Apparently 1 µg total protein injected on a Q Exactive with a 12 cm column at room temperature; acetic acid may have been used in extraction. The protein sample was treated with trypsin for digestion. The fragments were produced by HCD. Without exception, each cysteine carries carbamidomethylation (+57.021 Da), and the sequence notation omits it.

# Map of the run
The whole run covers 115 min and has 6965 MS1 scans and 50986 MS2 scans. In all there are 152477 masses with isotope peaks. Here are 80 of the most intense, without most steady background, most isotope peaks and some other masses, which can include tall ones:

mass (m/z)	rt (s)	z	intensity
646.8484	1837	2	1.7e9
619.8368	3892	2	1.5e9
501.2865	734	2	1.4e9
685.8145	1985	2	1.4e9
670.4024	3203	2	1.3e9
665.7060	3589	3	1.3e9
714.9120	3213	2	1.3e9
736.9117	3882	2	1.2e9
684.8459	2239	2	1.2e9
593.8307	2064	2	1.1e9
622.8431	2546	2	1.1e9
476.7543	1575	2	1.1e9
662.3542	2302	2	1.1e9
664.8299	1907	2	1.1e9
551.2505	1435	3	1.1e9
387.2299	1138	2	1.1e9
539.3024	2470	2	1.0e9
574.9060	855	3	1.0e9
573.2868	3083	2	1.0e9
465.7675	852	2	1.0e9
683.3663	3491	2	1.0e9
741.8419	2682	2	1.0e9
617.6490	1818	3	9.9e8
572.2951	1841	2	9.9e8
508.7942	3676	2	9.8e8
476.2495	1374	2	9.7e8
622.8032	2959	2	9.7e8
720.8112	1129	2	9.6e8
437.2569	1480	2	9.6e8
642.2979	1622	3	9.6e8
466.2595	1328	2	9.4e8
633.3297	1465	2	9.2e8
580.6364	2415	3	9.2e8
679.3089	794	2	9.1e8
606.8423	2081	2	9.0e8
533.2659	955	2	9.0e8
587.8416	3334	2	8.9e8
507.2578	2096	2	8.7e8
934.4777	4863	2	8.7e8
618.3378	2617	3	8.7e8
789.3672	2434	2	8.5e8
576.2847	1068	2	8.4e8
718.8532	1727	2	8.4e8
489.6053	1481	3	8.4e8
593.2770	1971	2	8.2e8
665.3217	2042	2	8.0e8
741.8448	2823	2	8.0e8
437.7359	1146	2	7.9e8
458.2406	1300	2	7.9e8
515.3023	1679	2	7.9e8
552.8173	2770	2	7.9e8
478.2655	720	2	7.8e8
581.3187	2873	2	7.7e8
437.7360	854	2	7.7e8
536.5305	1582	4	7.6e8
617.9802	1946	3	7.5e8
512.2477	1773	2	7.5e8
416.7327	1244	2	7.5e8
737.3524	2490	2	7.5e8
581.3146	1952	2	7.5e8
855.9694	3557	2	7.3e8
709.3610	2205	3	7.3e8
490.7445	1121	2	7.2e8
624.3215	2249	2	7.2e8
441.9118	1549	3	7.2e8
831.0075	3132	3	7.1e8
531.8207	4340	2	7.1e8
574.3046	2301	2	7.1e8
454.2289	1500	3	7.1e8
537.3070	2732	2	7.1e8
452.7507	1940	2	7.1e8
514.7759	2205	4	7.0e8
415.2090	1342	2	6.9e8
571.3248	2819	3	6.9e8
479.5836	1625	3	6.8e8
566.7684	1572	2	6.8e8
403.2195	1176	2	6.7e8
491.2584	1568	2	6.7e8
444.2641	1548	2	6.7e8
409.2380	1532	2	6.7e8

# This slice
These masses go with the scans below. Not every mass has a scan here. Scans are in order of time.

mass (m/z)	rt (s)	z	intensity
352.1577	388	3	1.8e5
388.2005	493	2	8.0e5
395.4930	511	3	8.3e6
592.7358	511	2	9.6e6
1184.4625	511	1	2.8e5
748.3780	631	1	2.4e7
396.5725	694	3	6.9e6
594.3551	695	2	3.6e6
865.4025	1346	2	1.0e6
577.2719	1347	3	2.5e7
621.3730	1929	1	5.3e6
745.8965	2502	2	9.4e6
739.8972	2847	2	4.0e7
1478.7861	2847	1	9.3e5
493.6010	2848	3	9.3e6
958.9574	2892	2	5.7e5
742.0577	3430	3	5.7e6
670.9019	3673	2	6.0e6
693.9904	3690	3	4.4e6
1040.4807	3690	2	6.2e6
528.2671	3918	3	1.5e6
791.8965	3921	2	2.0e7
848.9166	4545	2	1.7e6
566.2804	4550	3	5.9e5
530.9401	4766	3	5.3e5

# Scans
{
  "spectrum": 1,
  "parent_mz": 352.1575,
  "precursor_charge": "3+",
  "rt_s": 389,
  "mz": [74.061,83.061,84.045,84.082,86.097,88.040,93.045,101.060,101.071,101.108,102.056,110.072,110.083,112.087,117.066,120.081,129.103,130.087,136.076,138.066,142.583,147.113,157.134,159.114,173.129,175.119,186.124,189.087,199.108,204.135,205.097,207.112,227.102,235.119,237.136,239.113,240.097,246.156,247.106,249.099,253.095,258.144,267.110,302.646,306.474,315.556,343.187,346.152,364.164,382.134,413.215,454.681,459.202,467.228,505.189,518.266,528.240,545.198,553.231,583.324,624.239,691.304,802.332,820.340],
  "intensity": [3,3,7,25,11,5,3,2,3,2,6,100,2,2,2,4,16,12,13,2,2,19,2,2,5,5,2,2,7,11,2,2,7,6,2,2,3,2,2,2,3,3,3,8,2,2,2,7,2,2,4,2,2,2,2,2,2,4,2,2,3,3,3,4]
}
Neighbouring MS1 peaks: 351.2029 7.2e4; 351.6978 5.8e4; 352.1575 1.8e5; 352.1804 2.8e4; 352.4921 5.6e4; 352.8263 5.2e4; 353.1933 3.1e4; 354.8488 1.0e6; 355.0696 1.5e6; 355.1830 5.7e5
Assignment: HPEYDHEK
Confidence in the match: secure, 99%
Annotated peaks:
- y1^2, 74.061
- imm. E-H2O, 84.045
- imm. K-NH3, 84.082
- imm. D, 88.040
- imm. K, 101.108
- imm. E, 102.056
- imm. H, 110.072
- y1-H2O, 129.103
- y1-NH3, 130.087
- imm. Y, 136.076
- y1, 147.113
- internal PE-CO, 199.108
- y3^2, 207.112
- internal PE, 227.102
- b2, 235.119
- internal HE-CO, 239.113
- internal HE-H2O, 249.099
- internal DH, 253.095
- y2-H2O, 258.144
- internal HE, 267.110
- y7^3, 306.474
- y5^2, 346.152
- b3, 364.164
- internal DHE, 382.134
- y3, 413.215
- b7^2, 454.681
- y7^2, 459.202
- y4, 528.240
- internal EYDH, 545.198
- b5-H2O, 624.239
- y5, 691.304
- y6-H2O, 802.332
- y6, 820.340

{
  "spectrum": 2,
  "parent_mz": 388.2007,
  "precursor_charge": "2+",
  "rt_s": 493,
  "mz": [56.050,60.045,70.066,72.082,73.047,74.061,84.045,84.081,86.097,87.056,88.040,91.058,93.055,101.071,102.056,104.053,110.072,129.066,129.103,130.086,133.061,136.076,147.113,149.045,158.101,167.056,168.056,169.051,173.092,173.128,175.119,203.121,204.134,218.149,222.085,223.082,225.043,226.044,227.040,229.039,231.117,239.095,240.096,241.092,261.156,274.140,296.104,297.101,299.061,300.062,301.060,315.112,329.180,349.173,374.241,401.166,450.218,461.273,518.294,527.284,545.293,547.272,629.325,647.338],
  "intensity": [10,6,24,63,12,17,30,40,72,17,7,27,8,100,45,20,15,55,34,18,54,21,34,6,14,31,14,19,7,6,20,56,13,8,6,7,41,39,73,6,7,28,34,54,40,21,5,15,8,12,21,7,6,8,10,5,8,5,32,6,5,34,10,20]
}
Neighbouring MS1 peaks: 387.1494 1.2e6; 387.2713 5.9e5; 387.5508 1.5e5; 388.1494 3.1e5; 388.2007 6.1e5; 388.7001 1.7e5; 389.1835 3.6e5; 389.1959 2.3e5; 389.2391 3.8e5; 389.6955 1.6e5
Assignment: GAEGSLGGK
Confidence in the match: secure, 99%
Annotated peaks:
- imm. S, 60.045
- imm. E-H2O, 84.045
- imm. K-NH3, 84.081
- imm. L/I, 86.097
- a2, 101.071
- imm. E, 102.056
- b2, 129.066
- y1-H2O, 129.103
- y1-NH3, 130.086
- y1, 147.113
- y2, 204.134
- b3-H2O, 240.096
- y3, 261.156
- y4, 374.241
- y5, 461.273
- y6, 518.294
- y7-H2O, 629.325
- y7, 647.338

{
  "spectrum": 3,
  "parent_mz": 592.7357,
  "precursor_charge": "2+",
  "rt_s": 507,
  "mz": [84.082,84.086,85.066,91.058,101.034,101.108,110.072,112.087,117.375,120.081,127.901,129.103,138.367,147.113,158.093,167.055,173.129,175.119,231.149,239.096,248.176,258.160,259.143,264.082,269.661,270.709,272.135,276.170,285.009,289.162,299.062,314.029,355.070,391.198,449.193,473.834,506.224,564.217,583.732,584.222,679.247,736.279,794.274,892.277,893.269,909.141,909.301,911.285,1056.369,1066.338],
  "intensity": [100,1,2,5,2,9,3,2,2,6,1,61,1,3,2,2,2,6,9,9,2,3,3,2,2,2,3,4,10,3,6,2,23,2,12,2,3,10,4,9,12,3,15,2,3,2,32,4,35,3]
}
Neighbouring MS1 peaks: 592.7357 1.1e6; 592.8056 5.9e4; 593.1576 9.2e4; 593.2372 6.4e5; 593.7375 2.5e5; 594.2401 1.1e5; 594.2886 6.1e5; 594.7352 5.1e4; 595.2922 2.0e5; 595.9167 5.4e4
Assignment: KFDDDDCNR
Confidence in the match: secure, 99%
Annotated peaks:
- imm. K-NH3, 84.082
- a1, 101.108
- imm. R-NH3, 112.087
- imm. F, 120.081
- y1-NH3, 158.093
- y1, 175.119
- a2, 248.176
- b2-H2O, 258.160
- b2-NH3, 259.143
- y2-NH3, 272.135
- b2, 276.170
- y2, 289.162
- b3, 391.198
- y3, 449.193
- b4, 506.224
- y4, 564.217
- parent-H2O^2, 583.732
- parent-NH3^2, 584.222
- y5, 679.247
- b6, 736.279
- y6, 794.274
- y7-NH3, 892.277
- y7, 909.301
- y8, 1056.369

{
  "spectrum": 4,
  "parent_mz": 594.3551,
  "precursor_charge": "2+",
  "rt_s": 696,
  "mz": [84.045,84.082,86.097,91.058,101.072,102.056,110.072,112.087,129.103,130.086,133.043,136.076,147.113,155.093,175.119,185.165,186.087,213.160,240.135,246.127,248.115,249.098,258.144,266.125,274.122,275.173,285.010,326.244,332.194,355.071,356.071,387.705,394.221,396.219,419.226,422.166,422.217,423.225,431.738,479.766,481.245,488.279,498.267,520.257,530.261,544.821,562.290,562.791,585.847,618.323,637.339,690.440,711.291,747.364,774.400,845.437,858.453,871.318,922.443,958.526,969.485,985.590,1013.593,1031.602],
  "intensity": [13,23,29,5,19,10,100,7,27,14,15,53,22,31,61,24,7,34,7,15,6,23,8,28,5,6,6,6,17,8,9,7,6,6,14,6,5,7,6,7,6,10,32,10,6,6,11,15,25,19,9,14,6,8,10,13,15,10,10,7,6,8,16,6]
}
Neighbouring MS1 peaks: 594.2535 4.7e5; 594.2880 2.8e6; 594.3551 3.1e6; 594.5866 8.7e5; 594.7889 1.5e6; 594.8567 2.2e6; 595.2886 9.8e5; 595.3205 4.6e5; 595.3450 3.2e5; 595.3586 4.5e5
Assignment: VLIAHRPPER
Confidence in the match: secure, 99%
Annotated peaks:
- imm. E-H2O, 84.045
- imm. L/I, 86.097
- imm. E, 102.056
- imm. H, 110.072
- imm. R-NH3, 112.087
- y1, 175.119
- a2, 185.165
- b2, 213.160
- b3, 326.244
- y6-NH3^2, 387.705
- y6^2, 396.219
- y7-NH3^2, 423.225
- y7^2, 431.738
- y8-NH3^2, 479.766
- y4-NH3, 481.245
- y8^2, 488.279
- y4, 498.267
- y9^2, 544.821
- parent-NH3^2, 585.847
- y5-NH3, 637.339
- b6, 690.440
- y6-NH3, 774.400
- y7-NH3, 845.437
- y8-NH3, 958.526
- a9, 985.590
- b9, 1013.593

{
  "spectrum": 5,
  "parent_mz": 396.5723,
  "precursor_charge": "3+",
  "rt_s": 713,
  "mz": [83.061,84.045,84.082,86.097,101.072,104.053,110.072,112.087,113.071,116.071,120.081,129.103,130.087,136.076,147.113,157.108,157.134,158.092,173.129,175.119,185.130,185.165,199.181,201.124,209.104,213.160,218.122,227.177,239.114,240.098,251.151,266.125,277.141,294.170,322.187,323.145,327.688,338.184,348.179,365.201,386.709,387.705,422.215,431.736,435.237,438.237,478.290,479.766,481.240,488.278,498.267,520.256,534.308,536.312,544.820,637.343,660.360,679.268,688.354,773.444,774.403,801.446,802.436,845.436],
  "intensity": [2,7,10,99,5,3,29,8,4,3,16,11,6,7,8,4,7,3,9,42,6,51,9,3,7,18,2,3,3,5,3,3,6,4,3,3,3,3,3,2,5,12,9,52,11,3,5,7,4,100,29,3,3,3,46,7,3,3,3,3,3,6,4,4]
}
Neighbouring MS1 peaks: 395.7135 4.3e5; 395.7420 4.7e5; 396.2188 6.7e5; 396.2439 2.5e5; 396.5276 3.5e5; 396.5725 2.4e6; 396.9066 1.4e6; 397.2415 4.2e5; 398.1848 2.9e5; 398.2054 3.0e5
Same neutral mass as scan 4, in a different charge state and at about the same time. The peaks in common include that scan's b2, y1, y4, y7^2, y8^2 and y9^2.
Assignment: VLIAHRPPER
Confidence in the match: secure, 99%
Annotated peaks:
- imm. E-H2O, 84.045
- imm. L/I, 86.097
- imm. H, 110.072
- imm. R-NH3, 112.087
- y1-H2O, 157.108
- internal IA-CO, 157.134
- y1-NH3, 158.092
- y1, 175.119
- internal IA, 185.130
- a2, 185.165
- internal LI-CO, 199.181
- internal AH, 209.104
- b2, 213.160
- internal LI, 227.177
- internal HR, 294.170
- internal IAH, 322.187
- y5^2, 327.688
- y6-NH3^2, 387.705
- y7^2, 431.736
- internal IAHR, 478.290
- y8-NH3^2, 479.766
- y4-NH3, 481.240
- y8^2, 488.278
- y4, 498.267
- y9-NH3^2, 536.312
- y9^2, 544.820
- y5-NH3, 637.343
- y6-NH3, 774.403
- y7-NH3, 845.436

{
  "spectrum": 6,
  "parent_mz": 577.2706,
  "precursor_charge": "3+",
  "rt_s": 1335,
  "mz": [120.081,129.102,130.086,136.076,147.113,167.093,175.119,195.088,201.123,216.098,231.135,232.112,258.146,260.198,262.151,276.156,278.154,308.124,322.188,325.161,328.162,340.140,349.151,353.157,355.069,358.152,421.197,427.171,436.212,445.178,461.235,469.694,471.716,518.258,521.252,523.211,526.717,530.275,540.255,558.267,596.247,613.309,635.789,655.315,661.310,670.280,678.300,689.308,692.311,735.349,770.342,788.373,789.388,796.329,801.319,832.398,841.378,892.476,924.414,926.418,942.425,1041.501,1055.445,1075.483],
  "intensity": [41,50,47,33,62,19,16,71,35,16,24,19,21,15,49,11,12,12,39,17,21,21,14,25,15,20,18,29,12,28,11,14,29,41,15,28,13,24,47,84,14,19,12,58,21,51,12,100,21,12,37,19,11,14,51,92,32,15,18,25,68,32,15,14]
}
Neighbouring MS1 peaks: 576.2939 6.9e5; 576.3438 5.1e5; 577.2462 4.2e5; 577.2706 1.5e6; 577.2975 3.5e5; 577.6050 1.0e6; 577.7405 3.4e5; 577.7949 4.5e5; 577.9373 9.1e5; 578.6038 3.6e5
Assignment: HGYSLMVTADHGNAEK
Confidence in the match: secure, 99%
Annotated peaks:
- y1-H2O, 129.102
- y1-NH3, 130.086
- imm. Y, 136.076
- y1, 147.113
- a2, 167.093
- b2, 195.088
- internal SL, 201.123
- y2-H2O, 258.146
- y2, 276.156
- internal GYS, 308.124
- y6^2, 328.162
- b3-H2O, 340.140
- b3, 358.152
- y8^2, 421.197
- b4-H2O, 427.171
- b8-H2O^2, 436.212
- b4, 445.178
- y4, 461.235
- y9^2, 471.716
- y5, 518.258
- y10^2, 521.252
- a5, 530.275
- b5-H2O, 540.255
- b5, 558.267
- y6, 655.315
- a6, 661.310
- b6, 689.308
- b13^2, 692.311
- y7, 770.342
- b7, 788.373
- y8, 841.378
- y9-H2O, 924.414
- y9, 942.425
- y10, 1041.501
- b10, 1075.483

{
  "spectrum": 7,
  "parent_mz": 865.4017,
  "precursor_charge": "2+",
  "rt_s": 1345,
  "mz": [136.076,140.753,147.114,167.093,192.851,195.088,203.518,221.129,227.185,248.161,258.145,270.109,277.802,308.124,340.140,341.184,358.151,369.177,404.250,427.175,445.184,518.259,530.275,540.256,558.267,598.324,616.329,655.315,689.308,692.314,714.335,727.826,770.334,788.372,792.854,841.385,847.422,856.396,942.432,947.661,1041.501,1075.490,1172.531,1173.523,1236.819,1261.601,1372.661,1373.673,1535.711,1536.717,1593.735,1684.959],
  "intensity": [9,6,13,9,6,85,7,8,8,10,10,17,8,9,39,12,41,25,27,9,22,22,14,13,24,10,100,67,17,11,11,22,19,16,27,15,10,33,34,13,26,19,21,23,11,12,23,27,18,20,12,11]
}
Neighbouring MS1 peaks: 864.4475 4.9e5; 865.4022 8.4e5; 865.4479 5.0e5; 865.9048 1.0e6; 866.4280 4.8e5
Same neutral mass as scan 6, at another charge and at about the same time. Recurring here: that scan's b13^2, y1, y5, y6, y7, y8, y9 and y10.
Assignment: HGYSLMVTADHGNAEK
Confidence in the match: secure, 99%
Annotated peaks:
- imm. Y, 136.076
- y1, 147.114
- a2, 167.093
- b2, 195.088
- y2-H2O, 258.145
- internal GYS, 308.124
- b3-H2O, 340.140
- b3, 358.151
- b4-H2O, 427.175
- b4, 445.184
- y5, 518.259
- a5, 530.275
- b5-H2O, 540.256
- b5, 558.267
- y6, 655.315
- b6, 689.308
- b13^2, 692.314
- b14^2, 727.826
- y7, 770.334
- b7, 788.372
- y8, 841.385
- parent-H2O^2, 856.396
- y9, 942.432
- y10, 1041.501
- b10, 1075.490
- y11, 1172.531
- y13, 1372.661
- y13 iso1, 1373.673
- y14, 1535.711
- y14 iso1, 1536.717

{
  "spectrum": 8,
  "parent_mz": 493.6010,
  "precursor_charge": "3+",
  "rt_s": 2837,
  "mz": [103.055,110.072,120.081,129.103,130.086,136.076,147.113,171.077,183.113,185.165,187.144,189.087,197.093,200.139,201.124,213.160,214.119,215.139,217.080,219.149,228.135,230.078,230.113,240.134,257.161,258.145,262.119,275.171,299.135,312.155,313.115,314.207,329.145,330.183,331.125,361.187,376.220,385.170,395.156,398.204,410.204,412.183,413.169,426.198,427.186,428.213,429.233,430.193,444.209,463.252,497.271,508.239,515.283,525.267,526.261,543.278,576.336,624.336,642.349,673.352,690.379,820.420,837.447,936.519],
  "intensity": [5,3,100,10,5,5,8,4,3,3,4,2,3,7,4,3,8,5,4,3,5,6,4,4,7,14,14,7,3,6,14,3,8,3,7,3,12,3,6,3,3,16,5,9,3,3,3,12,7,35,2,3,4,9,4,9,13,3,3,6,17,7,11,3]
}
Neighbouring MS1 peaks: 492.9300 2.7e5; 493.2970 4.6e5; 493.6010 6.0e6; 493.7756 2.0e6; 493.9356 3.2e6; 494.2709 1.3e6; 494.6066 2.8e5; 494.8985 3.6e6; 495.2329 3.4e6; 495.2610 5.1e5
Assignment: VNDTIVFNISTQK
Confidence in the match: secure, 99%
Annotated peaks:
- imm. F, 120.081
- y1-H2O, 129.103
- y1-NH3, 130.086
- y1, 147.113
- internal ST-H2O, 171.077
- internal IS-H2O, 183.113
- internal IV-CO, 185.165
- internal TI-CO, 187.144
- internal ST, 189.087
- b2-NH3, 197.093
- internal NI-CO, 200.139
- internal IS, 201.124
- internal IV, 213.160
- b2, 214.119
- internal TI, 215.139
- internal NI, 228.135
- internal ND, 230.078
- internal TQ, 230.113
- y2-H2O, 257.161
- y2-NH3, 258.145
- internal FN, 262.119
- y2, 275.171
- internal NDT-H2O, 313.115
- internal TIV, 314.207
- b3, 329.145
- internal NDT, 331.125
- internal VFN, 361.187
- y3, 376.220
- b4-H2O, 412.183
- b4-NH3, 413.169
- internal DTIV, 429.233
- b4, 430.193
- internal NDTI, 444.209
- y4, 463.252
- a5, 515.283
- b5-H2O, 525.267
- b5, 543.278
- y5, 576.336
- b6-H2O, 624.336
- b6, 642.349
- y6-NH3, 673.352
- y6, 690.379
- y7-NH3, 820.420
- y7, 837.447
- y8, 936.519

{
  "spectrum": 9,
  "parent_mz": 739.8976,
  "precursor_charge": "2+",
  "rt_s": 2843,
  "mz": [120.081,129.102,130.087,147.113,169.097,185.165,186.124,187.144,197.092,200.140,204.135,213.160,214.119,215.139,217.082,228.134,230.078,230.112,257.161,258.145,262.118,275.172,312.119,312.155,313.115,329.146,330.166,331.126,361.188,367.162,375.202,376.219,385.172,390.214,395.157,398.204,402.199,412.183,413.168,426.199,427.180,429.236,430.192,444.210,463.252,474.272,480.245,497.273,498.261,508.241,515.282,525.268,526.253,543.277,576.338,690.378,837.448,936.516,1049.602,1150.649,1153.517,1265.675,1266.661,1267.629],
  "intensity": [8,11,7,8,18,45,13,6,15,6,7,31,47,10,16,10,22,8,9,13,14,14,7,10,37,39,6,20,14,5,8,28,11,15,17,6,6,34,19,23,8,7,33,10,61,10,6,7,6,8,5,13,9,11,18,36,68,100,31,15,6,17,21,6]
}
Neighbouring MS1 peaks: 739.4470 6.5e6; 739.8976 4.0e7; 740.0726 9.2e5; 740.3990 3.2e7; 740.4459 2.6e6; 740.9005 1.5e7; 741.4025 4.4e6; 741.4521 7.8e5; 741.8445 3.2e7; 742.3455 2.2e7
Same neutral mass as scan 8, at another charge and at about the same time. Recurring here: that scan's y1, y2, y3, y4, y5, y6, y7 and y8.
Assignment: VNDTIVFNISTQK
Confidence in the match: secure, 99%
Annotated peaks:
- imm. F, 120.081
- y1-H2O, 129.102
- y1-NH3, 130.087
- y1, 147.113
- internal IV-CO, 185.165
- a2, 186.124
- internal TI-CO, 187.144
- b2-NH3, 197.092
- internal NI-CO, 200.140
- internal IV, 213.160
- b2, 214.119
- internal TI, 215.139
- internal DT, 217.082
- internal NI, 228.134
- internal ND, 230.078
- internal TQ, 230.112
- y2-H2O, 257.161
- y2-NH3, 258.145
- internal FN, 262.118
- y2, 275.172
- b3-NH3, 312.119
- internal DTI-H2O, 312.155
- internal NDT-H2O, 313.115
- b3, 329.146
- internal DTI, 330.166
- internal NDT, 331.126
- internal VFN, 361.188
- internal FNI, 375.202
- y3, 376.219
- a4, 402.199
- b4-H2O, 412.183
- b4-NH3, 413.168
- internal DTIV, 429.236
- b4, 430.192
- internal NDTI, 444.210
- y4, 463.252
- internal IVFN, 474.272
- a5, 515.282
- b5-H2O, 525.268
- b5-NH3, 526.253
- b5, 543.277
- y5, 576.338
- y6, 690.378
- y7, 837.448
- y8, 936.516
- y9, 1049.602
- y10, 1150.649
- y11, 1265.675

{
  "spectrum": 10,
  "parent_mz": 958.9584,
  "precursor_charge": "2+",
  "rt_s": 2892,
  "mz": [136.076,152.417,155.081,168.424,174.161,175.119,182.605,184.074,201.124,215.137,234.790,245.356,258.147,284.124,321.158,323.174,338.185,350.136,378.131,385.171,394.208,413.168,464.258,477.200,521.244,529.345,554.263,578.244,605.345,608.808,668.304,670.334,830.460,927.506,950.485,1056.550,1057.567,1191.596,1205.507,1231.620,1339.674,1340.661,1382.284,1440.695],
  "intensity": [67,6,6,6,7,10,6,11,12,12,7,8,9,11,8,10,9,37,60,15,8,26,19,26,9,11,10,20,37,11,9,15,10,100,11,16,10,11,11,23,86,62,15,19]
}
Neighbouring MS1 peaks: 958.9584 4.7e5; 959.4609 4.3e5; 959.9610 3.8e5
Assignment: [Acetyl]-GDYVTPGEEPPQPGIYR
Confidence in the match: secure, 99%
Annotated peaks:
- imm. Y, 136.076
- internal PG, 155.081
- y1, 175.119
- internal VT, 201.124
- internal PGE, 284.124
- y2-NH3, 321.158
- internal PPQ, 323.174
- y2, 338.185
- a3, 350.136
- b3, 378.131
- internal TPGE, 385.171
- internal PGEE, 413.168
- y8^2, 464.258
- b4, 477.200
- b5, 578.244
- y5, 605.345
- y12^2, 670.334
- y7, 830.460
- y8, 927.506
- y9, 1056.550
- y12, 1339.674
- y13, 1440.695

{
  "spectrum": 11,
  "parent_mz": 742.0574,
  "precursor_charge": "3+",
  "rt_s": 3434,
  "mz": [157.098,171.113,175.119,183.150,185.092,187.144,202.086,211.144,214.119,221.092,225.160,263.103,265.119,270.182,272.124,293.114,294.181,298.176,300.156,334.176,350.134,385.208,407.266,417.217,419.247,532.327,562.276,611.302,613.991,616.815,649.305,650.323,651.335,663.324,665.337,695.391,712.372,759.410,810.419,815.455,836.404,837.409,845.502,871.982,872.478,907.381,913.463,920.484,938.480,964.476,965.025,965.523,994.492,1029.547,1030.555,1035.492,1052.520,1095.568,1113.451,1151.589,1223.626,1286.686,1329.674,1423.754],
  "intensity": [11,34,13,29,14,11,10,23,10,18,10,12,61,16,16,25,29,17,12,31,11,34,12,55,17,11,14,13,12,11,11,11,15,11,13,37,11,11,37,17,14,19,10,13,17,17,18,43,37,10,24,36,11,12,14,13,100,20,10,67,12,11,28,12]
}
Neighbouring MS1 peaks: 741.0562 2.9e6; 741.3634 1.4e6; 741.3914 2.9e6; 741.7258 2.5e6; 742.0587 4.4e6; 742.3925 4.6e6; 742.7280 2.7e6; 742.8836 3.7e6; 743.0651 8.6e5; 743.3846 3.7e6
Assignment: LGVDPSLVNPHGGAVSIGHPIGM
Confidence in the match: probable, 90%
Annotated peaks:
- b2, 171.113
- b3, 270.182
- internal GVD, 272.124
- internal PSL, 298.176
- b4, 385.208
- y4, 417.217
- y6, 611.302
- y13^2, 616.815
- y14^2, 665.337
- y19^2, 920.484
- b22-NH3^2, 1029.547
- y12, 1095.568
- y14, 1329.674

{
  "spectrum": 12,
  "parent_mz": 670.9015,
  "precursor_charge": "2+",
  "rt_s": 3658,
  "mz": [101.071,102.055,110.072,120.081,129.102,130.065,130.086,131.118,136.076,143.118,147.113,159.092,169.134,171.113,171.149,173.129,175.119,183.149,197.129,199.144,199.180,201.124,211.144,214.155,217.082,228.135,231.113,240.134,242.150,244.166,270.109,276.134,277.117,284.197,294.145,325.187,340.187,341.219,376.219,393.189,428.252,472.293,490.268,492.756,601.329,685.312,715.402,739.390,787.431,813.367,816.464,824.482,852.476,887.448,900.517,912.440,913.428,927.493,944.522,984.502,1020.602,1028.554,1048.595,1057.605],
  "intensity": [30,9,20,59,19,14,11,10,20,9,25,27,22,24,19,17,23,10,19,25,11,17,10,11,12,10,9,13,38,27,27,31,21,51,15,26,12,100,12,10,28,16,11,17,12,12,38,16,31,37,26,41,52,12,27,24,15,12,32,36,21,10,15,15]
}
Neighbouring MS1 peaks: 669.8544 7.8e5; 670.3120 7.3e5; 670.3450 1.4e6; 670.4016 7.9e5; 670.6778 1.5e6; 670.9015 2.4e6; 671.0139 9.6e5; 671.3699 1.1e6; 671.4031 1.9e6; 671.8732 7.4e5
Assignment: IGLIQFQISPPK
Confidence in the match: secure, 99%
Annotated peaks:
- imm. Q, 101.071
- imm. F, 120.081
- y1-H2O, 129.102
- y1-NH3, 130.086
- a2, 143.118
- y1, 147.113
- b2, 171.113
- y2, 244.166
- b3, 284.197
- y3, 341.219
- y4, 428.252
- y7, 816.464
- y8-NH3, 927.493
- y8, 944.522
- y9, 1057.605

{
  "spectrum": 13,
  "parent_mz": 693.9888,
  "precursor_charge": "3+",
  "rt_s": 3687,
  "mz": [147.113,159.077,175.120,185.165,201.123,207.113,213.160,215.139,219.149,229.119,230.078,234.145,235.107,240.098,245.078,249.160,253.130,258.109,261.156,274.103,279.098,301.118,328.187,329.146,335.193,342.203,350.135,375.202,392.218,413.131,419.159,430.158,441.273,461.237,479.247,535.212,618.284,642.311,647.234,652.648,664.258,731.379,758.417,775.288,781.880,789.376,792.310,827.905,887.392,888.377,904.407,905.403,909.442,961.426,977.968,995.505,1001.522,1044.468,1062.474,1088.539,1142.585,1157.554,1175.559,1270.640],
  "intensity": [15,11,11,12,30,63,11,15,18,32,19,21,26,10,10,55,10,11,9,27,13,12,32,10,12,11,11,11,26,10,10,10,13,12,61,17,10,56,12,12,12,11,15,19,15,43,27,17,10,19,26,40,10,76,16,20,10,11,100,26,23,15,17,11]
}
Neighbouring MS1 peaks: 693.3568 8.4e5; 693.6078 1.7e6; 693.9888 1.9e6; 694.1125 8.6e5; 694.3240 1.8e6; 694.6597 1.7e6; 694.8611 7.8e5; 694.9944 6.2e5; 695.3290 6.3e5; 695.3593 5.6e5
Assignment: AYDNAEQLLTGDFYSGTSK
Confidence in the match: secure, 99%
Annotated peaks:
- y1, 147.113
- internal TG, 159.077
- a2, 207.113
- internal LT, 215.139
- internal DN, 230.078
- y2, 234.145
- b2, 235.107
- internal EQ-H2O, 240.098
- internal EQ, 258.109
- internal TGD, 274.103
- internal YD, 279.098
- internal AEQ, 329.146
- y3, 335.193
- b3, 350.135
- y4, 392.218
- internal DNAE, 430.158
- y5-H2O, 461.237
- y5, 479.247
- b5, 535.212
- y6, 642.311
- b6-NH3, 647.234
- b6, 664.258
- b7-NH3, 775.288
- y7, 789.376
- b7, 792.310
- b8-H2O, 887.392
- b8-NH3, 888.377
- y8, 904.407
- b8, 905.403
- y9, 961.426
- y10-H2O, 1044.468
- y10, 1062.474
- y11-H2O, 1157.554
- y11, 1175.559
- y12-H2O, 1270.640

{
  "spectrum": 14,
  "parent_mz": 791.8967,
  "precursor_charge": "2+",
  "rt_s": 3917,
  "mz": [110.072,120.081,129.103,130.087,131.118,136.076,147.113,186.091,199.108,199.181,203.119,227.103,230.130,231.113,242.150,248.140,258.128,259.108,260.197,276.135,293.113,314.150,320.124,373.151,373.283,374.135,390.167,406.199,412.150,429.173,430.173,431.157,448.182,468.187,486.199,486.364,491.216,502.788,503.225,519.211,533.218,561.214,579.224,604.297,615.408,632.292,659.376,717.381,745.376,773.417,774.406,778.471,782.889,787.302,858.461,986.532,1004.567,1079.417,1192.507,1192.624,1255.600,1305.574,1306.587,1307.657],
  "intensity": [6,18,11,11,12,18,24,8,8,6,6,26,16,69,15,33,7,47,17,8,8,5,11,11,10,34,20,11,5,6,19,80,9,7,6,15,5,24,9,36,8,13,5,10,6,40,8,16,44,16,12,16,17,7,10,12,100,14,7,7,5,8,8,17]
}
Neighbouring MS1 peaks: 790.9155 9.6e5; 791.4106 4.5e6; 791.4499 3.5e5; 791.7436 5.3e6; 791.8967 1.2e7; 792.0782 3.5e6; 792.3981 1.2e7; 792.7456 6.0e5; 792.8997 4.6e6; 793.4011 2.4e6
Assignment: QFN[Deamidated]GMPEYELLIK
Confidence in the match: secure, 99%
Annotated peaks:
- imm. F, 120.081
- y1-H2O, 129.103
- y1-NH3, 130.087
- imm. Y, 136.076
- y1, 147.113
- internal PE-CO, 199.108
- internal PE, 227.103
- a2, 248.140
- b2-NH3, 259.108
- y2, 260.197
- b2, 276.135
- internal EY, 293.113
- internal FN[Deamidated]G, 320.124
- b3-H2O, 373.151
- y3, 373.283
- b3-NH3, 374.135
- internal PEY, 390.167
- internal YEL, 406.199
- b4-H2O, 430.173
- b4-NH3, 431.157
- b4, 448.182
- y4, 486.364
- y8^2, 502.788
- internal PEYE, 519.211
- b5-H2O, 561.214
- b5, 579.224
- y5, 615.408
- internal PEYEL, 632.292
- internal PEYELL, 745.376
- y6, 778.471
- parent-H2O^2, 782.889
- b7-H2O, 787.302
- y8, 1004.567
- b9-H2O, 1079.417
- b10-H2O, 1192.507
- y10, 1192.624
- b11-H2O, 1305.574
- b11-H2O iso1, 1306.587
- y11, 1307.657

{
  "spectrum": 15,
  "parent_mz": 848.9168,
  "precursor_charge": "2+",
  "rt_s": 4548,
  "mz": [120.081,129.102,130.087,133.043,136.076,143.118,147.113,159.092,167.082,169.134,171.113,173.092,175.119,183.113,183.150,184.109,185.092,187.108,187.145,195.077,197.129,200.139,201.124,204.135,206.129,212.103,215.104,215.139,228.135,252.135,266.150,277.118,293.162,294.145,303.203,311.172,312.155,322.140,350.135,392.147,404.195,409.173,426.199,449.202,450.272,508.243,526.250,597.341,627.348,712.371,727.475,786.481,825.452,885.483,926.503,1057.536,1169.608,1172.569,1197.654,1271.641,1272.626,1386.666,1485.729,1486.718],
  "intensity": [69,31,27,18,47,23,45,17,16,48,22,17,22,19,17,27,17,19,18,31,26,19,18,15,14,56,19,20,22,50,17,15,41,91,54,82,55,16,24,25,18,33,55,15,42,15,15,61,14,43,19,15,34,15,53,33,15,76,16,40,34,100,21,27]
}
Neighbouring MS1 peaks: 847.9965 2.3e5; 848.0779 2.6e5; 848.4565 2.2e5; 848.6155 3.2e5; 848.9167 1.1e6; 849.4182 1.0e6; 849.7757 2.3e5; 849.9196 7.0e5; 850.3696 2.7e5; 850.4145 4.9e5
Assignment: NPVDVDMTIDFFGVK
Confidence in the match: secure, 99%
Annotated peaks:
- imm. F, 120.081
- y1-H2O, 129.102
- y1-NH3, 130.087
- y1, 147.113
- internal PV-CO, 169.134
- a2, 184.109
- internal VD-CO, 187.108
- internal TI-CO, 187.145
- b2-NH3, 195.077
- internal PV, 197.129
- b2, 212.103
- internal VD, 215.104
- internal TI, 215.139
- b3-H2O, 293.162
- b3-NH3, 294.145
- y3, 303.203
- b3, 311.172
- internal PVD, 312.155
- b4-NH3, 409.173
- b4, 426.199
- y4, 450.272
- b5-NH3, 508.243
- internal PVDVD, 526.250
- y5, 597.341
- y6, 712.371
- y7, 825.452
- y8, 926.503
- y9, 1057.536
- y10, 1172.569
- y11, 1271.641
- y12, 1386.666
- y13, 1485.729

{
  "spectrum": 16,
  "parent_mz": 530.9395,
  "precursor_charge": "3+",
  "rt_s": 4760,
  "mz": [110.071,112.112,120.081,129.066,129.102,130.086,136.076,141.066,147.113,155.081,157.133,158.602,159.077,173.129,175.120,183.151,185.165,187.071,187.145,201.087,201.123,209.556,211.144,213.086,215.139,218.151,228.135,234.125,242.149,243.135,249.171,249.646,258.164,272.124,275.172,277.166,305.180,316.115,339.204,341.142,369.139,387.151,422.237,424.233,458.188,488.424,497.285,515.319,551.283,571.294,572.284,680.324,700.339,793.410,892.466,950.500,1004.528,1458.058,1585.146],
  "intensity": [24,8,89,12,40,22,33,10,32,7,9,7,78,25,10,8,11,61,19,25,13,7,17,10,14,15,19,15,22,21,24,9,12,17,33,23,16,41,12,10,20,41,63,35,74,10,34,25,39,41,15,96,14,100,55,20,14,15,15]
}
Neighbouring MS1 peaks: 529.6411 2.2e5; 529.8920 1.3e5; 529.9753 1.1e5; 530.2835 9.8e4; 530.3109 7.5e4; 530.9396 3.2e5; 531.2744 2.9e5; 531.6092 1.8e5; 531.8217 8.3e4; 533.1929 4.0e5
Assignment: DAEAALQVLEEFGAK
Confidence in the match: secure, 99%
Annotated peaks:
- imm. F, 120.081
- internal GA, 129.066
- y1-H2O, 129.102
- y1-NH3, 130.086
- y1, 147.113
- a2, 159.077
- b2, 187.071
- internal AE, 201.087
- y2-NH3, 201.123
- internal LE-CO, 215.139
- y2, 218.151
- internal QV, 228.135
- internal LQ, 242.149
- internal LE, 243.135
- internal AEA, 272.124
- y3, 275.172
- b3, 316.115
- b4-H2O, 369.139
- b4, 387.151
- y4, 422.237
- b5, 458.188
- y5, 551.283
- y6, 680.324
- y7, 793.410

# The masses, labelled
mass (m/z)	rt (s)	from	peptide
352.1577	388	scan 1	HPEYDHEK
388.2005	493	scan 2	GAEGSLGGK
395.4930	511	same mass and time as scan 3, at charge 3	KFDDDDCNR
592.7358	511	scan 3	KFDDDDCNR
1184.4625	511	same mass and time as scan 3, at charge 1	KFDDDDCNR
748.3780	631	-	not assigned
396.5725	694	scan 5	VLIAHRPPER
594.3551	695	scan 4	VLIAHRPPER
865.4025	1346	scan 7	HGYSLMVTADHGNAEK
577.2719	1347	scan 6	HGYSLMVTADHGNAEK
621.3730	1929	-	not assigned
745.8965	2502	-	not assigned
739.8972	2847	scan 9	VNDTIVFNISTQK
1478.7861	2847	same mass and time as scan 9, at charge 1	VNDTIVFNISTQK
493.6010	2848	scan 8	VNDTIVFNISTQK
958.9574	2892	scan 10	[Acetyl]-GDYVTPGEEPPQPGIYR
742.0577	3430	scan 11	LGVDPSLVNPHGGAVSIGHPIGM
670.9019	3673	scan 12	IGLIQFQISPPK
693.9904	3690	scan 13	AYDNAEQLLTGDFYSGTSK
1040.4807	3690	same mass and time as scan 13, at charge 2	AYDNAEQLLTGDFYSGTSK
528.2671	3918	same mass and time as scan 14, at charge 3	QFN[Deamidated]GMPEYELLIK
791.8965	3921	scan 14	QFN[Deamidated]GMPEYELLIK
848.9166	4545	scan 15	NPVDVDMTIDFFGVK
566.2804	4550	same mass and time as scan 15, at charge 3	NPVDVDMTIDFFGVK
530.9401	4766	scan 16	DAEAALQVLEEFGAK